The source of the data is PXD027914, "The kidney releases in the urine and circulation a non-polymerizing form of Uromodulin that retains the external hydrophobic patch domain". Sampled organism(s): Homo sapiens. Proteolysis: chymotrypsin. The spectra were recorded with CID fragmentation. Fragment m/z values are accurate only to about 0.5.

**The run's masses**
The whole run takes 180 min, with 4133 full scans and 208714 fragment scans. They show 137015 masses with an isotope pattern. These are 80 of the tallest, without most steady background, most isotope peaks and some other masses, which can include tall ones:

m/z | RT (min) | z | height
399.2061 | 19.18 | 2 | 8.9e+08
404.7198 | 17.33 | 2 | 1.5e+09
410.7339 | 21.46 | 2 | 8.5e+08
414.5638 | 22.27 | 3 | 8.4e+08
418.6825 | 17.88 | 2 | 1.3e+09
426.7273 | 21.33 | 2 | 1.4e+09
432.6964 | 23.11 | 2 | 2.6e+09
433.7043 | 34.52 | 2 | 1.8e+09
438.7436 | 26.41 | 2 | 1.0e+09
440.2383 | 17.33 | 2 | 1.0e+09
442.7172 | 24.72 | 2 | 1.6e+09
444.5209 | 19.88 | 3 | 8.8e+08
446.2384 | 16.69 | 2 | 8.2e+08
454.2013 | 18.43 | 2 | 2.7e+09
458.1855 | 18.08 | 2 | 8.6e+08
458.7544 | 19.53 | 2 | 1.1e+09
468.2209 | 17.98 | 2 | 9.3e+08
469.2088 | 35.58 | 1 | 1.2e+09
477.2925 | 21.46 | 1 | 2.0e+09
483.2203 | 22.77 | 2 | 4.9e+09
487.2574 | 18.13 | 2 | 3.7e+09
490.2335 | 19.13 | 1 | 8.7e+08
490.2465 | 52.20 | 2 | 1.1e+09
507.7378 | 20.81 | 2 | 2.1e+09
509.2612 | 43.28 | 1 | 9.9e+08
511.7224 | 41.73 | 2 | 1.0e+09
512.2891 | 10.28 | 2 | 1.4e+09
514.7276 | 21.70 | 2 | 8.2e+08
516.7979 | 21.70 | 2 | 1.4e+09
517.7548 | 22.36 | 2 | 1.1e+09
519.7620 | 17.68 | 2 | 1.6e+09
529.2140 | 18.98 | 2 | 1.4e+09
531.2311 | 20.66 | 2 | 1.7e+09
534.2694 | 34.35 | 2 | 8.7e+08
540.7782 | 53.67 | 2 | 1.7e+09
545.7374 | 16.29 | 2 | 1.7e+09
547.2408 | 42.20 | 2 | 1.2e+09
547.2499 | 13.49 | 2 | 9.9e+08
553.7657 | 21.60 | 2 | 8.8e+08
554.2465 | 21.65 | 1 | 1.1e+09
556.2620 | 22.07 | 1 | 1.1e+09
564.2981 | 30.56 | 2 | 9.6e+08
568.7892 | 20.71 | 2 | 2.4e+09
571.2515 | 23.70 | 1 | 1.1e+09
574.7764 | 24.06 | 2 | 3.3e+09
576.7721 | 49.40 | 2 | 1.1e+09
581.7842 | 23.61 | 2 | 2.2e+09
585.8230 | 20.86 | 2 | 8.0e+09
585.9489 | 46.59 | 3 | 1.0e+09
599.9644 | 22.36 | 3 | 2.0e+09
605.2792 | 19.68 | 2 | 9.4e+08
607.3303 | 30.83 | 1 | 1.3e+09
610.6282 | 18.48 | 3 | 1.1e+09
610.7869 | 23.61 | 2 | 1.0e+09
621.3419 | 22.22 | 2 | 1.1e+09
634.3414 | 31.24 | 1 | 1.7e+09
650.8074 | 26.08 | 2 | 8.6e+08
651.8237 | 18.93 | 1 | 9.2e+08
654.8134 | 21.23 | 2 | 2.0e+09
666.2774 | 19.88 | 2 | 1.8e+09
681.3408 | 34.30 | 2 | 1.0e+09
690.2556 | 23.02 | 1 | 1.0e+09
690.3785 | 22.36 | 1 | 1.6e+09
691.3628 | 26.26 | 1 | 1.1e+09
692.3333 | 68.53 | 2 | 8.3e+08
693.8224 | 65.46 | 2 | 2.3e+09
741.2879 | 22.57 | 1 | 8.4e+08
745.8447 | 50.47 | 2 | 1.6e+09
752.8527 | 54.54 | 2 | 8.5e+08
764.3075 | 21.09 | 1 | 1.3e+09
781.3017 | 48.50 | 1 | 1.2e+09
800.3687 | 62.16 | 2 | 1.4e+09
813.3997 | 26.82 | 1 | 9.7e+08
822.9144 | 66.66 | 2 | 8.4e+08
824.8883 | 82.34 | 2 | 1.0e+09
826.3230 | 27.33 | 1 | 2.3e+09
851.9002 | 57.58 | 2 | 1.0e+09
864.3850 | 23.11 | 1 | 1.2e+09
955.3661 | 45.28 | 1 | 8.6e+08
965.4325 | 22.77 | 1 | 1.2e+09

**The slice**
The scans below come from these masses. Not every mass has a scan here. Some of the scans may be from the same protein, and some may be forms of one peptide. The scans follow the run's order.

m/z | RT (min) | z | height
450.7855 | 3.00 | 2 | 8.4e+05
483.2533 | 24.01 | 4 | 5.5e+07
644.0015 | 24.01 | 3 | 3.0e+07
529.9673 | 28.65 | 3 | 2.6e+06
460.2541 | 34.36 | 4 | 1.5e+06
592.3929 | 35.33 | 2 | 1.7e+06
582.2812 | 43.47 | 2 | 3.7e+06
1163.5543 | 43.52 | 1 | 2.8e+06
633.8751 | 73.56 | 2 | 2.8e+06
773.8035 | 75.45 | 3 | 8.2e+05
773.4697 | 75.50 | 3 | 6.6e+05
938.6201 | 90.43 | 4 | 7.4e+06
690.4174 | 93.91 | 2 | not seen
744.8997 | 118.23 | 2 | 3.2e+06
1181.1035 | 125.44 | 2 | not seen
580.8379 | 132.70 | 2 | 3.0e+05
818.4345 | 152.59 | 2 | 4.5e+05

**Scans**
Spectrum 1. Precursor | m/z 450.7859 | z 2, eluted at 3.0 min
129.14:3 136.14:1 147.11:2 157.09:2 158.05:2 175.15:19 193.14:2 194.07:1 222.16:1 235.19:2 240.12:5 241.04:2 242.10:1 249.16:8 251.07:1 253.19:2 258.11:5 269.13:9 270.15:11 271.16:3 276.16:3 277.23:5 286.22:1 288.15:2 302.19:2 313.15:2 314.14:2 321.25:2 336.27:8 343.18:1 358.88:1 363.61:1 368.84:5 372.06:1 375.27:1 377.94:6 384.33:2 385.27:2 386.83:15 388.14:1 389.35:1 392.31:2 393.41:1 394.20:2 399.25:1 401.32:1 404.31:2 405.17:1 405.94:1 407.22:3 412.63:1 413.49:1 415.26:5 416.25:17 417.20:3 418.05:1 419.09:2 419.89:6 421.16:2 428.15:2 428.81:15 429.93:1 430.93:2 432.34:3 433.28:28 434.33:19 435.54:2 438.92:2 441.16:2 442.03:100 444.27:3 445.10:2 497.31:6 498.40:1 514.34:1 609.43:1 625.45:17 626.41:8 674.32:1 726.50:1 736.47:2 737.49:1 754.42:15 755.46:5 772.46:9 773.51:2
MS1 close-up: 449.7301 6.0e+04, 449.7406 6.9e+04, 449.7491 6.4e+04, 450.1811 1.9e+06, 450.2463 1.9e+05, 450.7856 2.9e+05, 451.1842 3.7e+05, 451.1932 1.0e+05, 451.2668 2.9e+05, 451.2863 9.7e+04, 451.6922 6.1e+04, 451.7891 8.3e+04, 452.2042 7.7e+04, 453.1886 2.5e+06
Peak annotations:
y2: 276.16
y3: 404.31
b4: 497.31
b5: 625.45
b6: 754.42
y2-H2O: 258.11
b6-H2O: 736.47
prec-H2O^2: 442.03
b4 iso1: 498.40
b5 iso1: 626.41
b6 iso1: 755.46
Rank 1: RVKIQEK
Estimated probability: 60%
Other contenders: RNILKEK, probability 5%

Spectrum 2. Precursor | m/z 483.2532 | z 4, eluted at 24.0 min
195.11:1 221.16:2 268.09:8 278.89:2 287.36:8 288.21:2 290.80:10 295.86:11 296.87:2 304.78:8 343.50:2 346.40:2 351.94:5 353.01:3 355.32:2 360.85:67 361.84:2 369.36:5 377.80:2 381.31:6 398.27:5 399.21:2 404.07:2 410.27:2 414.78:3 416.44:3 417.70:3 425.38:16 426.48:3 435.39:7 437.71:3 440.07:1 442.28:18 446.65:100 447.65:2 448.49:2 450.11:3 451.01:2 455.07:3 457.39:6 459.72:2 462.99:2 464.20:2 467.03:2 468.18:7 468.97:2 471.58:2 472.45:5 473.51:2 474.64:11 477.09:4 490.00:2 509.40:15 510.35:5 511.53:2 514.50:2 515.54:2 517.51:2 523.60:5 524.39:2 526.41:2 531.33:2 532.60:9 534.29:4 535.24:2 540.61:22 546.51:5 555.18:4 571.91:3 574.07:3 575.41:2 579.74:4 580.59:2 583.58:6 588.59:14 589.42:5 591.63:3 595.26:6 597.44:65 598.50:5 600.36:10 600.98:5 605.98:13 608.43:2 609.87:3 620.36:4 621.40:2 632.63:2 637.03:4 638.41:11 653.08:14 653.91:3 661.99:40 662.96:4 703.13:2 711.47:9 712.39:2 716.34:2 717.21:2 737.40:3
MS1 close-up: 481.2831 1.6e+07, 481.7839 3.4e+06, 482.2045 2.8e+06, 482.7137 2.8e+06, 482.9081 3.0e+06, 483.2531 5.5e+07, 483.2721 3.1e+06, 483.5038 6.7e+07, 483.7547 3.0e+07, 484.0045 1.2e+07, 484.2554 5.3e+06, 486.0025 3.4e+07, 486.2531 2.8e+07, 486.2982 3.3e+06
Peak annotations:
y6^2: 425.38
y9^2: 597.44
y10^2: 661.99
y11^2: 711.47
y11^3: 474.64
b2: 268.09
b3: 381.31
b4: 509.40
b5: 608.43
b5^2: 304.78
b6: 737.40
b10^2: 605.98
y8^3 or y5^2: 360.85
b4 iso1: 510.35
Rank 1: (-17.03)-QRIKVENTEENRRQF
Estimated probability: 99%
Source protein: Fructose-bisphosphate aldolase B (ALDOB, P05062)

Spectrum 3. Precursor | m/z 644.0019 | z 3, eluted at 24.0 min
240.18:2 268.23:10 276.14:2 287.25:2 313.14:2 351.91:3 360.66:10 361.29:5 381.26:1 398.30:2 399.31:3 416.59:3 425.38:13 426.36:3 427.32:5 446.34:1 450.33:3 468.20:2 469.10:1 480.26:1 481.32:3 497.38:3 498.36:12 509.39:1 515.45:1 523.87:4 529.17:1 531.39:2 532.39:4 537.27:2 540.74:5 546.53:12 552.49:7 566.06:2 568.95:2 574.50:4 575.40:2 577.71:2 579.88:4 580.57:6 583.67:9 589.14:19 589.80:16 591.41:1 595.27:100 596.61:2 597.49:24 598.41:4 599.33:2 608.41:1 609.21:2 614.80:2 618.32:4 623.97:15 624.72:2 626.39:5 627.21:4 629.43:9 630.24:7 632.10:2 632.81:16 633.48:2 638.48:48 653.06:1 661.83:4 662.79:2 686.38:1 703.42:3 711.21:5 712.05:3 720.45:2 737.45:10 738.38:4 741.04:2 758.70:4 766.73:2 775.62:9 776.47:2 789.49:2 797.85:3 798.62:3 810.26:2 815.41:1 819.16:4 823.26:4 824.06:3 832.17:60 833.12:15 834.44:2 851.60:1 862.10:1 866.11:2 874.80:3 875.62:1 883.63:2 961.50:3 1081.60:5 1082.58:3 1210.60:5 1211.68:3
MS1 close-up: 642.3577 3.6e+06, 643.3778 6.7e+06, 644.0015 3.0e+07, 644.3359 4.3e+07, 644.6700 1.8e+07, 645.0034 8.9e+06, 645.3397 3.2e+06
Same neutral mass as scan 2, in a different charge state and at about the same time. The peaks in common include that scan's b2, b6, y6^2, y9^2 and y10^2.
Peak annotations:
y3: 450.33
y6^2: 425.38
y9^2: 597.49
y10^2: 661.83
y12^2: 775.62
y13^2: 832.17
b2: 268.23
b6: 737.45
b9: 1081.60
b10: 1210.60
b12^2: 741.04
b13^2: 819.16
b13^3: 546.53
a2: 240.18
y8^3 or y5^2: 360.66
b6 iso1: 738.38
b9 iso1: 1082.58
b10 iso1: 1211.68
Rank 1: (-17.03)-QRIKVENTEENRRQF
Estimated probability: 99%
Source protein: Fructose-bisphosphate aldolase B (ALDOB, P05062)

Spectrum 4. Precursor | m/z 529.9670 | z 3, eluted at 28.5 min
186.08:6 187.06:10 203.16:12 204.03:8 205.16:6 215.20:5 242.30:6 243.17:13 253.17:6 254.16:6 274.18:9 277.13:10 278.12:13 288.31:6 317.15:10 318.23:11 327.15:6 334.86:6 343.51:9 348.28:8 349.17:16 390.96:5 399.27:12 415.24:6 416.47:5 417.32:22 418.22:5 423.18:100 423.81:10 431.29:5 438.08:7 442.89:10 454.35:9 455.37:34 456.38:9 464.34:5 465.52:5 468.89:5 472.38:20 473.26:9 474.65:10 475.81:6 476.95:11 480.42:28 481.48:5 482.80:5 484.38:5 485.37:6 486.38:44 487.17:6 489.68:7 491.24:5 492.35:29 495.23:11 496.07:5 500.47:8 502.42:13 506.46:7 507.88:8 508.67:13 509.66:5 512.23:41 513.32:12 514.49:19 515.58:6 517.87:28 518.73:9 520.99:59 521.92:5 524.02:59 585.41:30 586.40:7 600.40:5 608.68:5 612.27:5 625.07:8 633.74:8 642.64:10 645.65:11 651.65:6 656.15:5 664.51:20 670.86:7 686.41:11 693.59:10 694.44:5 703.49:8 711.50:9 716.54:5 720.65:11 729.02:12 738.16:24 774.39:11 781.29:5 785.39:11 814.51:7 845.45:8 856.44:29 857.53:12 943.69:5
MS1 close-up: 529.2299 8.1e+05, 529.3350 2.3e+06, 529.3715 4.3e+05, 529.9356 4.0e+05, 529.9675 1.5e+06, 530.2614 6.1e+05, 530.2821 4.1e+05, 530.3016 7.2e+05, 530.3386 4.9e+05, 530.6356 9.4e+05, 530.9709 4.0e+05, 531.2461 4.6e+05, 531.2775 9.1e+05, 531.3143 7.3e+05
Peak annotations:
y6: 774.39
y8^2: 502.42
y12^2: 716.54
b5: 585.41
b6: 686.41
b7: 814.51
b10^2: 600.40
b11^2: 664.51
b12^2: 729.02
b12^3: 486.38
y2-H2O: 243.17
b4-H2O: 454.35
b8^2 or b4: 472.38
prec-H2O^3: 524.02
b5 iso1: 586.40
Rank 1: RFPALTQEQKKEL
Estimated probability: 99%
Source protein: Fructose-bisphosphate aldolase B (ALDOB, P05062)

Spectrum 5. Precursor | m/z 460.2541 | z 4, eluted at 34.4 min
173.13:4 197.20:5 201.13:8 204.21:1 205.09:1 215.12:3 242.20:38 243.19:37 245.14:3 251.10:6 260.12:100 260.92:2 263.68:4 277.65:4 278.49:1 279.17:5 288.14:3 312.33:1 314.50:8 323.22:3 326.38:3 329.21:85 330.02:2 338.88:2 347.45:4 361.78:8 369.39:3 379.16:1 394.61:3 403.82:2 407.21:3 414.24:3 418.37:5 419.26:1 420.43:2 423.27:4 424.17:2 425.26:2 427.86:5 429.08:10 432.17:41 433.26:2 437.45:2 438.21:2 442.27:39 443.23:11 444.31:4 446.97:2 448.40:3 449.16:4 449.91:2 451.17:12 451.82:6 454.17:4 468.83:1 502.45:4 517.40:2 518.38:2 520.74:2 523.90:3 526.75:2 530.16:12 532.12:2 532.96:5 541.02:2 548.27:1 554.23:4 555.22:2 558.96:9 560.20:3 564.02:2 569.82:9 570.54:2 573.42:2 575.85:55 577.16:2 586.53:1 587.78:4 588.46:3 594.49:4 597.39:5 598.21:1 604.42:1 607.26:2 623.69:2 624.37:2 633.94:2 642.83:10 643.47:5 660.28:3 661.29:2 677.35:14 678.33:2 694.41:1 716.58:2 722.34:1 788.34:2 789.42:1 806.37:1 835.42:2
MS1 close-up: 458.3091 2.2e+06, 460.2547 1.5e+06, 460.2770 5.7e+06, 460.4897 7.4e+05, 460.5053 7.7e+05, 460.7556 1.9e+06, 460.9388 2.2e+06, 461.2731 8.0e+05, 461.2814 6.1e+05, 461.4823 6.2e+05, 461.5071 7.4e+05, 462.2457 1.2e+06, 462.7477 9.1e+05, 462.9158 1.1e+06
Peak annotations:
y9^2: 558.96
y11^2: 642.83
y11^3: 429.08
y13^3: 530.16
y14^3: 575.85
b2: 251.10
b3: 407.21
b4: 554.23
b14^3 or y14-H2O^3: 569.82
b4 iso1: 555.22
Rank 1: (+42.01)-AHRFPALTQEQKKEL
Estimated probability: 99%
Source protein: Fructose-bisphosphate aldolase B (ALDOB, P05062)

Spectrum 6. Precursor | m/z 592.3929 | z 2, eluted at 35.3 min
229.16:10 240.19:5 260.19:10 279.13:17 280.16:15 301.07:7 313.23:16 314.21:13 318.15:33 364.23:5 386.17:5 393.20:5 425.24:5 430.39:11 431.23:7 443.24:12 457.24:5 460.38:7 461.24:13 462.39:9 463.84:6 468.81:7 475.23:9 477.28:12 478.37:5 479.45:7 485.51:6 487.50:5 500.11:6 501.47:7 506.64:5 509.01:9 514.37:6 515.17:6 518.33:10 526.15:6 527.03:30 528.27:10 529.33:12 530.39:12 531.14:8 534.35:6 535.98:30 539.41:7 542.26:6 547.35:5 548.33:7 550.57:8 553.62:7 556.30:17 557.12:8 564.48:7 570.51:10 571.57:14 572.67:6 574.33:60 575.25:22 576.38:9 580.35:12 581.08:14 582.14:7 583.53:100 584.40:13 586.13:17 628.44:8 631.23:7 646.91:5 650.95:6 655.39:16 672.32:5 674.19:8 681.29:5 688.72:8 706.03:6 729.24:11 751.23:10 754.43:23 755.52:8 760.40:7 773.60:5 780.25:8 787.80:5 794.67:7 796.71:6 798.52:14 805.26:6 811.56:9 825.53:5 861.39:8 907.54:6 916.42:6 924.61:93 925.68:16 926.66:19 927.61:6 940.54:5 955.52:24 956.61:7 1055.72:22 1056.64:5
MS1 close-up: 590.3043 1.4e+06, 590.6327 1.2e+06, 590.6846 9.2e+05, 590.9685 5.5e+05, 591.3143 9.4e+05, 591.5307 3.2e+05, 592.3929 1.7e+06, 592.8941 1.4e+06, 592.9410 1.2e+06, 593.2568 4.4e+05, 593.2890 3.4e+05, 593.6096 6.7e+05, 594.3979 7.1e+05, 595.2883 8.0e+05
Peak annotations:
y2: 260.19
y4: 430.39
y5: 529.33
y6: 628.44
y8: 798.52
y9: 926.66
y9^2: 463.84
y10: 1055.72
b3: 386.17
b4: 443.24
b5: 556.30
b6: 655.39
b7: 754.43
b8: 811.56
b9: 924.61
b10^2: 527.03
b2-H2O: 240.19
b4-H2O: 425.24
b9-NH3: 907.54
prec-H2O^2: 583.53
b5 iso1: 557.12
b7 iso1: 755.52
b9 iso1: 925.68
y9 iso1: 927.61
y10 iso1: 1056.64
Rank 1: KEKGIVVGIKL
Estimated probability: 99%
Source protein: Fructose-bisphosphate aldolase B (ALDOB, P05062)

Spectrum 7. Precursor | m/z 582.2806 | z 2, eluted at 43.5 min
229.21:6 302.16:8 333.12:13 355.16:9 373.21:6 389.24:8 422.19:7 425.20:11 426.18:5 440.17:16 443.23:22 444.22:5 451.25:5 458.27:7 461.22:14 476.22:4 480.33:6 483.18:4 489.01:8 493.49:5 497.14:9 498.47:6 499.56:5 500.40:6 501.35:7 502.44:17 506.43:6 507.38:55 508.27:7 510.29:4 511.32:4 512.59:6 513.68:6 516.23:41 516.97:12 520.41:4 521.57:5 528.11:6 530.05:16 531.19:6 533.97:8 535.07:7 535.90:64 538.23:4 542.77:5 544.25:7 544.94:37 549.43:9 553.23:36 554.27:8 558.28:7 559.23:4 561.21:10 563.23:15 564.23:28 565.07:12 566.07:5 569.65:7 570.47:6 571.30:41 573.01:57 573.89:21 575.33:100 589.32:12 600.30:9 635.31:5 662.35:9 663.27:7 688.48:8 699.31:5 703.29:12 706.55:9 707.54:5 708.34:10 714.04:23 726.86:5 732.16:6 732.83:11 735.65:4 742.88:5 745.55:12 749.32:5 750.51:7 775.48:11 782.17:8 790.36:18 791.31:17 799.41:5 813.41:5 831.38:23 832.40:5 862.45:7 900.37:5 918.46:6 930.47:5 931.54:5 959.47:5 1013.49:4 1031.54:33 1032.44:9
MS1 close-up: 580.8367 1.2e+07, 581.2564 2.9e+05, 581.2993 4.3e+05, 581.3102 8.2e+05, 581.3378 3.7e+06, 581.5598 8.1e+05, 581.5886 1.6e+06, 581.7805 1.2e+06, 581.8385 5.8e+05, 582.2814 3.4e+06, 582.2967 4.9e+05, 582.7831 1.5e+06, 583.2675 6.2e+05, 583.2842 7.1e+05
Peak annotations:
y4: 333.12
y5: 461.22
y6: 575.33
y8: 775.48
y9: 862.45
b3: 302.16
b4: 389.24
b5: 476.22
b6: 589.32
b7: 703.29
b8: 831.38
b9: 918.46
b10: 1031.54
y5-H2O: 443.23
y6-NH3: 558.28
y10-H2O: 959.47
b5-H2O: 458.27
b6-H2O: 571.30
b8-H2O: 813.41
b9-H2O: 900.37
b10-H2O: 1013.49
prec-H2O^2: 573.01
b8 iso1: 832.40
b10 iso1: 1032.44
Rank 1: SVDSSINQSIGG
Estimated probability: 99%
Source protein: Fructose-bisphosphate aldolase B (ALDOB, P05062)

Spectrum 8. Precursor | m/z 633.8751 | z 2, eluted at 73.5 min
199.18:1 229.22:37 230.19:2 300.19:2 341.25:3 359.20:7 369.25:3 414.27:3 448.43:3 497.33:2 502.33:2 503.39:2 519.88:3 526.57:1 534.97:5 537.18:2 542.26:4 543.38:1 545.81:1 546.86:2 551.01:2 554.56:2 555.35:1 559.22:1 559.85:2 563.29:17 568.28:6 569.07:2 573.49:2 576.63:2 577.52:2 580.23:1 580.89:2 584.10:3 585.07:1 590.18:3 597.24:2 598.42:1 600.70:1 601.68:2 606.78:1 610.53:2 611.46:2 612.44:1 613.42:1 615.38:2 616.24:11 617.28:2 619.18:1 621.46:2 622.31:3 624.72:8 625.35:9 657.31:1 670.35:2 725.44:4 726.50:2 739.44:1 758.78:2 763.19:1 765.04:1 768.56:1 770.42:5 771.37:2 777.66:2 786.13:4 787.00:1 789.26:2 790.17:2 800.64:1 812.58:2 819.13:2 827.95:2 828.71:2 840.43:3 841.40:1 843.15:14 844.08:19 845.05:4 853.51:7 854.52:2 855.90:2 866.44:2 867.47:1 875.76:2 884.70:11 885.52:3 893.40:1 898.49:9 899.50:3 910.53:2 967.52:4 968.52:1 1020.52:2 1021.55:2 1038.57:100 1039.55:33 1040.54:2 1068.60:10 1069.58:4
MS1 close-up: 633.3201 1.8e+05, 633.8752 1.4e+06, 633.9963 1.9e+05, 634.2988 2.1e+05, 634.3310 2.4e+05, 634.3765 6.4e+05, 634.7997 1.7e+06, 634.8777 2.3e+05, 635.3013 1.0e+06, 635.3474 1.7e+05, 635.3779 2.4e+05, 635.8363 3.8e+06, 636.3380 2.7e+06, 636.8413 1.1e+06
Peak annotations:
y2: 229.22
y5: 414.27
y6: 542.26
y8: 770.42
y9: 898.49
y11: 1068.60
y11^2: 534.97
b4: 369.25
b6: 610.53
b7: 725.44
b8: 853.51
b10: 967.52
b11: 1038.57
b11-NH3: 1021.55
a4: 341.25
y6 iso1: 543.38
b7 iso1: 726.50
y8 iso1: 771.37
b8 iso1: 854.52
y9 iso1: 899.50
b10 iso1: 968.52
b11 iso1: 1039.55
y11 iso1: 1069.58
Rank 1: VVGIKLDQGGAPL
Estimated probability: 99%
Source protein: Fructose-bisphosphate aldolase B (ALDOB, P05062)

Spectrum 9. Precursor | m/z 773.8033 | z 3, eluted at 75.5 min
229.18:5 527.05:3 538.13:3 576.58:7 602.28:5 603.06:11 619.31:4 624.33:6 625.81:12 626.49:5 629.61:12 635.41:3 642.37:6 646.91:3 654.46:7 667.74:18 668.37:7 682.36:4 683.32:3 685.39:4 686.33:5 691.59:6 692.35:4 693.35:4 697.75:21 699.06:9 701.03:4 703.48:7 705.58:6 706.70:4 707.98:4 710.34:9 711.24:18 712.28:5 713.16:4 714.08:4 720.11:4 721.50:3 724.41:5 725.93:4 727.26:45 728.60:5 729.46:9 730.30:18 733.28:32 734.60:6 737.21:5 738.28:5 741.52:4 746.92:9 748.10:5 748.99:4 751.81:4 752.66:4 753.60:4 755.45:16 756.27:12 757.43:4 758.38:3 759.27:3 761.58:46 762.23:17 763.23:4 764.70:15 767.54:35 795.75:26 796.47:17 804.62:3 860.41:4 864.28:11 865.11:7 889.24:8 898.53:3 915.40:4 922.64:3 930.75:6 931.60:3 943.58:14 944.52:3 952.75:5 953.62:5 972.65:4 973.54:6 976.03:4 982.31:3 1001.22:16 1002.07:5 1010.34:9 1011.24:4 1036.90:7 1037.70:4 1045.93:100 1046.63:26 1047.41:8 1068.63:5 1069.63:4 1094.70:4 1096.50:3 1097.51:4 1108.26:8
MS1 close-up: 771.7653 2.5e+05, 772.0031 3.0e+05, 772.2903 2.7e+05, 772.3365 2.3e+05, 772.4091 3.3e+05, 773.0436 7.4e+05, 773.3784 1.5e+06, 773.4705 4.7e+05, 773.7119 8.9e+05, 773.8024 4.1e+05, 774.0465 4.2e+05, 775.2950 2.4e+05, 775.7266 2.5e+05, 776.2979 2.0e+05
Peak annotations:
y2: 229.18
y9: 898.53
y11: 1068.63
b11^2: 625.81
b13^2: 711.24
b16^2: 889.24
b19^2: 1010.34
b20^2: 1045.93
b20^3: 697.75
b19-H2O^2: 1001.22
prec-H2O^3: 767.54
y11 iso1: 1069.63
Rank 1: RNILKEKGIVVGIKLDQGGAPL at M+1
Estimated probability: 80%
Other contenders: RN(+0.98)ILKEKGIVVGIKLDQGGAPL, probability 10%
Source protein: Fructose-bisphosphate aldolase B (ALDOB, P05062)

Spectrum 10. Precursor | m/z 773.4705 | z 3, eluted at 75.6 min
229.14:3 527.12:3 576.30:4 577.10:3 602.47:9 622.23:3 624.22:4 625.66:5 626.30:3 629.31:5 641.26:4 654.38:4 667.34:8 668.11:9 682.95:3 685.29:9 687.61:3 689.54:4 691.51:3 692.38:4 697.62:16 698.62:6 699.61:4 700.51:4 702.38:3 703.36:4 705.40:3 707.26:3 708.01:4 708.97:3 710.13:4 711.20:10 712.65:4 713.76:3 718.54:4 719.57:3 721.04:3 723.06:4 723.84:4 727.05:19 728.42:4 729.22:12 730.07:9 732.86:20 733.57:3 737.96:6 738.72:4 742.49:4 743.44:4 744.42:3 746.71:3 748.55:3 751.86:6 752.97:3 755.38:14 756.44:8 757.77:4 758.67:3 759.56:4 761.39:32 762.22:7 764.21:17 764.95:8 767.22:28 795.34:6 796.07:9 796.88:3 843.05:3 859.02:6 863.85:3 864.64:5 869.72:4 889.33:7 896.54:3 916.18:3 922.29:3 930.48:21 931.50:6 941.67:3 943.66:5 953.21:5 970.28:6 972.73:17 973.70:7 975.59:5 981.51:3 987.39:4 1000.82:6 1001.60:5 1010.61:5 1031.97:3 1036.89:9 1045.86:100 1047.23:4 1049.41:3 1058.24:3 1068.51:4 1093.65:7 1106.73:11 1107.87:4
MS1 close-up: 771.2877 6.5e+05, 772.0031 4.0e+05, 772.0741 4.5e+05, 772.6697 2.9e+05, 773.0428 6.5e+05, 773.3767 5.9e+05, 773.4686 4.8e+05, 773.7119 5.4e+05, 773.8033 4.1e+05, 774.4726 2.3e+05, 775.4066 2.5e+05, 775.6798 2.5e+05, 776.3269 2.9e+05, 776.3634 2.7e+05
Peak annotations:
y2: 229.14
y11: 1068.51
b13^2: 711.20
b20^2: 1045.86
b20^3: 697.62
b18-H2O^2: 972.73
b20-H2O^2: 1036.89
Rank 1: RNILKEKGIVVGIKLDQGGAPL
Estimated probability: 99%
Source protein: Fructose-bisphosphate aldolase B (ALDOB, P05062)

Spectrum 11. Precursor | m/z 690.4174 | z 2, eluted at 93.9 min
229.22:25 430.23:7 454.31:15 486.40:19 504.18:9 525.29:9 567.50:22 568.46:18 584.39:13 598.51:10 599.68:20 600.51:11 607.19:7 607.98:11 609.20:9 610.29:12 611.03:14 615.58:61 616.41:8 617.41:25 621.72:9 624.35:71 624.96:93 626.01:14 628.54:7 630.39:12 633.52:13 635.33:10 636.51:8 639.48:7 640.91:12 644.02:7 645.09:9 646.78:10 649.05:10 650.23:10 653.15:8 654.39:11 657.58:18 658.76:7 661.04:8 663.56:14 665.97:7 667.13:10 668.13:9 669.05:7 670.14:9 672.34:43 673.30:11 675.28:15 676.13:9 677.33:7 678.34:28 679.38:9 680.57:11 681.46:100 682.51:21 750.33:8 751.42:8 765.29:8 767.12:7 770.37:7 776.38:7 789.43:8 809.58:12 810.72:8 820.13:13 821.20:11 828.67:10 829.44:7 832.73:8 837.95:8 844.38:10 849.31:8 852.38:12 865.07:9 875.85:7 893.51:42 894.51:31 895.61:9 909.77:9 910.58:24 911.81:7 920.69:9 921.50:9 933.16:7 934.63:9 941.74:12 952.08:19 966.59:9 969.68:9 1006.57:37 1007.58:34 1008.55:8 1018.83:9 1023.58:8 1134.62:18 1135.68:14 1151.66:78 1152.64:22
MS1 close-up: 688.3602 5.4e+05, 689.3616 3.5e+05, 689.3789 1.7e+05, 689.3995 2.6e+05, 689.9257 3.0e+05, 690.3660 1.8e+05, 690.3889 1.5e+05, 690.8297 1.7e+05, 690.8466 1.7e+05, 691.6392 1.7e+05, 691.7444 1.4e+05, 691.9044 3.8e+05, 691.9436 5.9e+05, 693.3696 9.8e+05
Relative to scan 8, this peptide measures about 113.08 Da heavier. Shared peaks include that scan's y2 and y8. Shifted by that mass: scan 8's b8 to 966.59 (b9 here), b11 to 1151.66 (b12 here).
Peak annotations:
y2: 229.22
y8: 770.37
b6: 610.29
b9: 966.59
b10: 1023.58
b12: 1151.66
y6-NH3: 525.29
y7-H2O: 639.48
b10-NH3: 1006.57
b12-NH3: 1134.62
a5: 454.31
b13^2 or y13-H2O^2: 624.96
prec-H2O^2: 681.46
b12-NH3 iso1: 1135.68
b12 iso1: 1152.64
Rank 1: IVVGIKLDQGGAPL
Estimated probability: 99%
Source protein: Fructose-bisphosphate aldolase B (ALDOB, P05062)

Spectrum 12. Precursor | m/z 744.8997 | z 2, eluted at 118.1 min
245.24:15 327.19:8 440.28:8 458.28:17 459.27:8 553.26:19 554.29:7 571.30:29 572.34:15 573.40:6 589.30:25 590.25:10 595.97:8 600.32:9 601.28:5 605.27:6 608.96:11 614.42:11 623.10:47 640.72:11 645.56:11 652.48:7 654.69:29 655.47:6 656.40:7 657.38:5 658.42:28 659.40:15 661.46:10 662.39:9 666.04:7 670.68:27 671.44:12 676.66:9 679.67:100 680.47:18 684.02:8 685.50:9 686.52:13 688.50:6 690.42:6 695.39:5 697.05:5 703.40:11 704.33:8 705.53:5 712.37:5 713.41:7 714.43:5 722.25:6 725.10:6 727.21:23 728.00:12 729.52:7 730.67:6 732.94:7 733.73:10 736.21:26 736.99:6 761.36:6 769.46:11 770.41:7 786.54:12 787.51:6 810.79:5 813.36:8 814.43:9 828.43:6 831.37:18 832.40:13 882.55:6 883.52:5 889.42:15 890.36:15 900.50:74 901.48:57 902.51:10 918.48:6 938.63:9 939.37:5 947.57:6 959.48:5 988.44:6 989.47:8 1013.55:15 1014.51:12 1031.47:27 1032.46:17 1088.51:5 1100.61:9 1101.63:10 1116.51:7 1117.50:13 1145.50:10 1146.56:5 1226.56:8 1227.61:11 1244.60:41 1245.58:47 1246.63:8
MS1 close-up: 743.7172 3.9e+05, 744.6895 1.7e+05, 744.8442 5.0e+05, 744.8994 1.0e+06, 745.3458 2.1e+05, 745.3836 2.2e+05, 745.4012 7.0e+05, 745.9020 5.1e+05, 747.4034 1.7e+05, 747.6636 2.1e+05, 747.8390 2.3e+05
Compared with scan 7, the neutral mass is about 325.24 Da heavier. The peaks in common include scan 7's b6, b7, b8, b9 and b10. Shifted by that mass: that scan's y4 to 658.42 (y7 here), y5 to 786.54 (y8 here), y6 to 900.50 (y9 here), y8 to 1100.61 (y11 here).
Peak annotations:
y2: 245.24
y5: 458.28
y7: 658.42
y8: 786.54
y9: 900.50
y10: 1013.55
y11: 1100.61
b6: 589.30
b7: 703.40
b8: 831.37
b9: 918.48
b10: 1031.47
b11: 1088.51
b12: 1145.50
b13: 1244.60
y5-H2O: 440.28
y6-H2O: 553.26
y8-NH3: 769.46
y9-H2O: 882.55
b8-H2O: 813.36
b8-NH3: 814.43
b13-H2O: 1226.56
b13-NH3: 1227.61
a9: 890.36
a12: 1117.50
b6-H2O or y6: 571.30
y6-H2O iso1: 554.29
b6 iso1: 590.25
y7 iso1: 659.40
y8-NH3 iso1: 770.41
y8 iso1: 787.51
b10 iso1: 1032.46
b12 iso1: 1146.56
Rank 1: SVDSSINQSIGGVIL
Estimated probability: 99%
Source protein: Fructose-bisphosphate aldolase B (ALDOB, P05062)

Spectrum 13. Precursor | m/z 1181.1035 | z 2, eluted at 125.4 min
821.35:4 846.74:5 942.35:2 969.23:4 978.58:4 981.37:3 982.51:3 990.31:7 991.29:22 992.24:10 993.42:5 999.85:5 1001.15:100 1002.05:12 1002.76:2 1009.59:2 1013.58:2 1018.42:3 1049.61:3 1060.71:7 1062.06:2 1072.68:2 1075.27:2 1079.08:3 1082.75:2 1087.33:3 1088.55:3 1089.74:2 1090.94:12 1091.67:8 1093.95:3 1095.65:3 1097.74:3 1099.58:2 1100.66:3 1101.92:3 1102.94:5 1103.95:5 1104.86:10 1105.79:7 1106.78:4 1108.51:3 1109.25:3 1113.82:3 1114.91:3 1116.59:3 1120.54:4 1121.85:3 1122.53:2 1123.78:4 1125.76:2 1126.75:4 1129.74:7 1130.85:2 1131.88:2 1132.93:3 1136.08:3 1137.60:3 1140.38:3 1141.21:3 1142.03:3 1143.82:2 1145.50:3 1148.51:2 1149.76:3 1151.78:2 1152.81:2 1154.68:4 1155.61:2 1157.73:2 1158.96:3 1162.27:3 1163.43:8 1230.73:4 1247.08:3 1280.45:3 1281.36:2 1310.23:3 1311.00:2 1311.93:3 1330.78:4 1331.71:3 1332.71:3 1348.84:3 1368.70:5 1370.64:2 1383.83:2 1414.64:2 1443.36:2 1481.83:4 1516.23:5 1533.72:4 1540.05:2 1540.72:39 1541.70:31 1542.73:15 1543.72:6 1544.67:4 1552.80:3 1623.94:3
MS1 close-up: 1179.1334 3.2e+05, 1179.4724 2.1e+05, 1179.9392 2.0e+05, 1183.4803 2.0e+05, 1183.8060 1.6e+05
Peak annotations:
y12: 1163.43
y16: 1533.72
b10: 1013.58
b14: 1368.70
b15: 1481.83
b16: 1552.80
b17: 1623.94
y12-H2O: 1145.50
Rank 1: SEIAQSIVANGKGILAADESVGTM
Estimated probability: 65%
Source protein: Fructose-bisphosphate aldolase B (ALDOB, P05062), if the peptide is right

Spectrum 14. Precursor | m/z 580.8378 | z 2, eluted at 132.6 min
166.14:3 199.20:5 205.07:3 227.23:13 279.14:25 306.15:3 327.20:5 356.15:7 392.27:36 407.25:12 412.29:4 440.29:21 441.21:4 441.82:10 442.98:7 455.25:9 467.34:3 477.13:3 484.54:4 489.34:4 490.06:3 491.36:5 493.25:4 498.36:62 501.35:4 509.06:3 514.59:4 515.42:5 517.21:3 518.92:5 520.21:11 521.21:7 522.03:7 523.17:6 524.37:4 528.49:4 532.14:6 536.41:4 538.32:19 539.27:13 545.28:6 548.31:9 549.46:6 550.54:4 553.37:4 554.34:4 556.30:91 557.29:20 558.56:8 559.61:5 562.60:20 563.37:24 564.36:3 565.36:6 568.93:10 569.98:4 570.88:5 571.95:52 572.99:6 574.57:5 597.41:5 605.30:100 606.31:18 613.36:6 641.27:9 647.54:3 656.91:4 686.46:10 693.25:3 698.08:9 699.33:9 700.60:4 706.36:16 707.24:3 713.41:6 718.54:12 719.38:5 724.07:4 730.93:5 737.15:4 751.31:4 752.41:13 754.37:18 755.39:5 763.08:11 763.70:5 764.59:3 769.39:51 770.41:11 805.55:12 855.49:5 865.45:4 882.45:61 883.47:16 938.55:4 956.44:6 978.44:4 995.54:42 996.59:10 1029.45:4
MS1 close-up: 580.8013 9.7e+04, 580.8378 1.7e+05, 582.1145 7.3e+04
Peak annotations:
y1: 166.14
y2: 279.14
y3: 392.27
y4: 491.36
y5: 548.31
y6: 605.30
y7: 718.54
y8: 805.55
b3: 356.15
b5: 556.30
b6: 613.36
b8: 769.39
b9: 882.45
b10: 995.54
b5-H2O: 538.32
b8-H2O: 751.31
b8-NH3: 752.41
b9-NH3: 865.45
b10-NH3: 978.44
prec-H2O^2: 571.95
b5 iso1: 557.29
y6 iso1: 606.31
y7 iso1: 719.38
b8 iso1: 770.41
b9 iso1: 883.47
b10 iso1: 996.59
Rank 1: INQSIGGVILF
Estimated probability: 99%
Source protein: Fructose-bisphosphate aldolase B (ALDOB, P05062)

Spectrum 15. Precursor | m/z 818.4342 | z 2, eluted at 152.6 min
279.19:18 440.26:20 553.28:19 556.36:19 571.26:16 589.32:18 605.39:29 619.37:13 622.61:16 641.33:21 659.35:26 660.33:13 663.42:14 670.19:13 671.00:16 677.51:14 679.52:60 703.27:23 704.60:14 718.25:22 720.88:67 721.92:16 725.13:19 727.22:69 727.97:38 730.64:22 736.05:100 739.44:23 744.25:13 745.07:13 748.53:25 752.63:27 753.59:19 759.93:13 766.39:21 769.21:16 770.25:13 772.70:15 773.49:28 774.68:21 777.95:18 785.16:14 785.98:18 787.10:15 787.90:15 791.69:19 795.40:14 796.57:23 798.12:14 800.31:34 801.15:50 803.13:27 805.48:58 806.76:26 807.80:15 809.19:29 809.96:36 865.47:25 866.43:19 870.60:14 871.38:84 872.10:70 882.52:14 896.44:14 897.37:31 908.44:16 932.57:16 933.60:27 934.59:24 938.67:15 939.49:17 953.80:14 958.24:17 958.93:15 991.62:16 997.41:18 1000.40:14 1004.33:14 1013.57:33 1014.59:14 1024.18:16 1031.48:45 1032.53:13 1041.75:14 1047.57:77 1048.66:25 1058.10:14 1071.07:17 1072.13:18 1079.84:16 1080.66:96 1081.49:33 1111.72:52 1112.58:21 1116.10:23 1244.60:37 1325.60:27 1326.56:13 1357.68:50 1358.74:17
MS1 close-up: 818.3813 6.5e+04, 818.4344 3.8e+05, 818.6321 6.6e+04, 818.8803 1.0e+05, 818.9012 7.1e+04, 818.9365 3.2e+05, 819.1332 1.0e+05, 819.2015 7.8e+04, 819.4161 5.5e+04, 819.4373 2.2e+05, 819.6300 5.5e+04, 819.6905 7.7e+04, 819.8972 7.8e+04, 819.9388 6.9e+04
Compared with scan 12, this peptide measures about 147.07 Da heavier. Recurring here: that scan's b6, b7, b10 and b13. Shifted by that mass: scan 12's y5 to 605.39 (y6 here), y7 to 805.48 (y8 here), y8 to 933.60 (y9 here), y9 to 1047.57 (y10 here).
Peak annotations:
y2: 279.19
y6: 605.39
y8: 805.48
y9: 933.60
y10: 1047.57
b6: 589.32
b7: 703.27
b10: 1031.48
b13: 1244.60
b14: 1357.68
b6-H2O: 571.26
b10 iso1: 1032.53
y10 iso1: 1048.66
b14 iso1: 1358.74
Rank 1: SVDSSINQSIGGVILF
Estimated probability: 90%
Source protein: Fructose-bisphosphate aldolase B (ALDOB, P05062)

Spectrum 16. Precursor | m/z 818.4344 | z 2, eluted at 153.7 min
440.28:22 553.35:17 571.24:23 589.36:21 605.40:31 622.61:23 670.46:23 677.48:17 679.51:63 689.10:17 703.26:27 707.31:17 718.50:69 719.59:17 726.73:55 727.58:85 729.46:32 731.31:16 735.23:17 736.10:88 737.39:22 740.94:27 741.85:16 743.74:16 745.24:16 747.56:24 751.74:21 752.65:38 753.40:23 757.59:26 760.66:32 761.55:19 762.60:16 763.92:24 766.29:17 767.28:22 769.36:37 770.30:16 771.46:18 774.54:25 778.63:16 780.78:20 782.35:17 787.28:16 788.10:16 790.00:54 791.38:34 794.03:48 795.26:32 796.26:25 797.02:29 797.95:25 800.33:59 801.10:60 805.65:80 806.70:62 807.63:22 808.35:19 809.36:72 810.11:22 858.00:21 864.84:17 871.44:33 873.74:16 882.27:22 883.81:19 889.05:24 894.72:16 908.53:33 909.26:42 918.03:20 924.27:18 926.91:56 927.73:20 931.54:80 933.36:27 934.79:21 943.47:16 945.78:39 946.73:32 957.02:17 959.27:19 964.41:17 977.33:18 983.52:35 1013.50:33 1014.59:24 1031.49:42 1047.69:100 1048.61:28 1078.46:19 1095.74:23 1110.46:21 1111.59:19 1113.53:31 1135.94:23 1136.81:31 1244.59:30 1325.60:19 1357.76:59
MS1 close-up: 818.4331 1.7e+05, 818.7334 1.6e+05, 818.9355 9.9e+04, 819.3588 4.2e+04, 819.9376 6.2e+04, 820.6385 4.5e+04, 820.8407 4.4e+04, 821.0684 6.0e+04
Same precursor as scan 15. The peaks in common include that scan's b6, b7, b10, b13, b14, y6, y8 and y10.
Peak annotations:
y6: 605.40
y7: 718.50
y8: 805.65
y10: 1047.69
b6: 589.36
b7: 703.26
b10: 1031.49
b13: 1244.59
b14: 1357.76
b6-H2O: 571.24
prec-H2O^2: 809.36
y7 iso1: 719.59
y10 iso1: 1048.61
Rank 1: SVDSSINQSIGGVILF
Estimated probability: 90%
Source protein: Fructose-bisphosphate aldolase B (ALDOB, P05062)

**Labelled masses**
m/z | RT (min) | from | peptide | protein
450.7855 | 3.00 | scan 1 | RVKIQEK (uncertain) | -
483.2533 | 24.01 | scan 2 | (-17.03)-QRIKVENTEENRRQF | ALDOB
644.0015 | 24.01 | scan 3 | (-17.03)-QRIKVENTEENRRQF | ALDOB
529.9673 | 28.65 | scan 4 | RFPALTQEQKKEL | ALDOB
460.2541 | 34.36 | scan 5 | (+42.01)-AHRFPALTQEQKKEL | ALDOB
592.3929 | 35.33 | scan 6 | KEKGIVVGIKL | ALDOB
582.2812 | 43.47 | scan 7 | SVDSSINQSIGG | ALDOB
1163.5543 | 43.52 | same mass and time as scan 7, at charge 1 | SVDSSINQSIGG | ALDOB
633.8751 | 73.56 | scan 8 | VVGIKLDQGGAPL | ALDOB
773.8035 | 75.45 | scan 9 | RNILKEKGIVVGIKLDQGGAPL at M+1 (uncertain) | ALDOB
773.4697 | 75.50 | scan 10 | RNILKEKGIVVGIKLDQGGAPL | ALDOB
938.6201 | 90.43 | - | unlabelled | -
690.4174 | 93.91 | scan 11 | IVVGIKLDQGGAPL | ALDOB
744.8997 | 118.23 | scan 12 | SVDSSINQSIGGVIL | ALDOB
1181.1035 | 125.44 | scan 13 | SEIAQSIVANGKGILAADESVGTM (uncertain) | ALDOB, if the peptide is right
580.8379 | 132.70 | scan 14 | INQSIGGVILF | ALDOB
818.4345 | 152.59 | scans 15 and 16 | SVDSSINQSIGGVILF | ALDOB

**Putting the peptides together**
- Scans 2, 3, 4, 5, 6, 7, 8, 9, 10, 11, 12, 14, 15 and 16: 11 peptides of Fructose-bisphosphate aldolase B (ALDOB, P05062). These scans cover residues 2-16, 45-59, 65-80 and 95-116 of its 364 residues. Scan 13 may belong here too.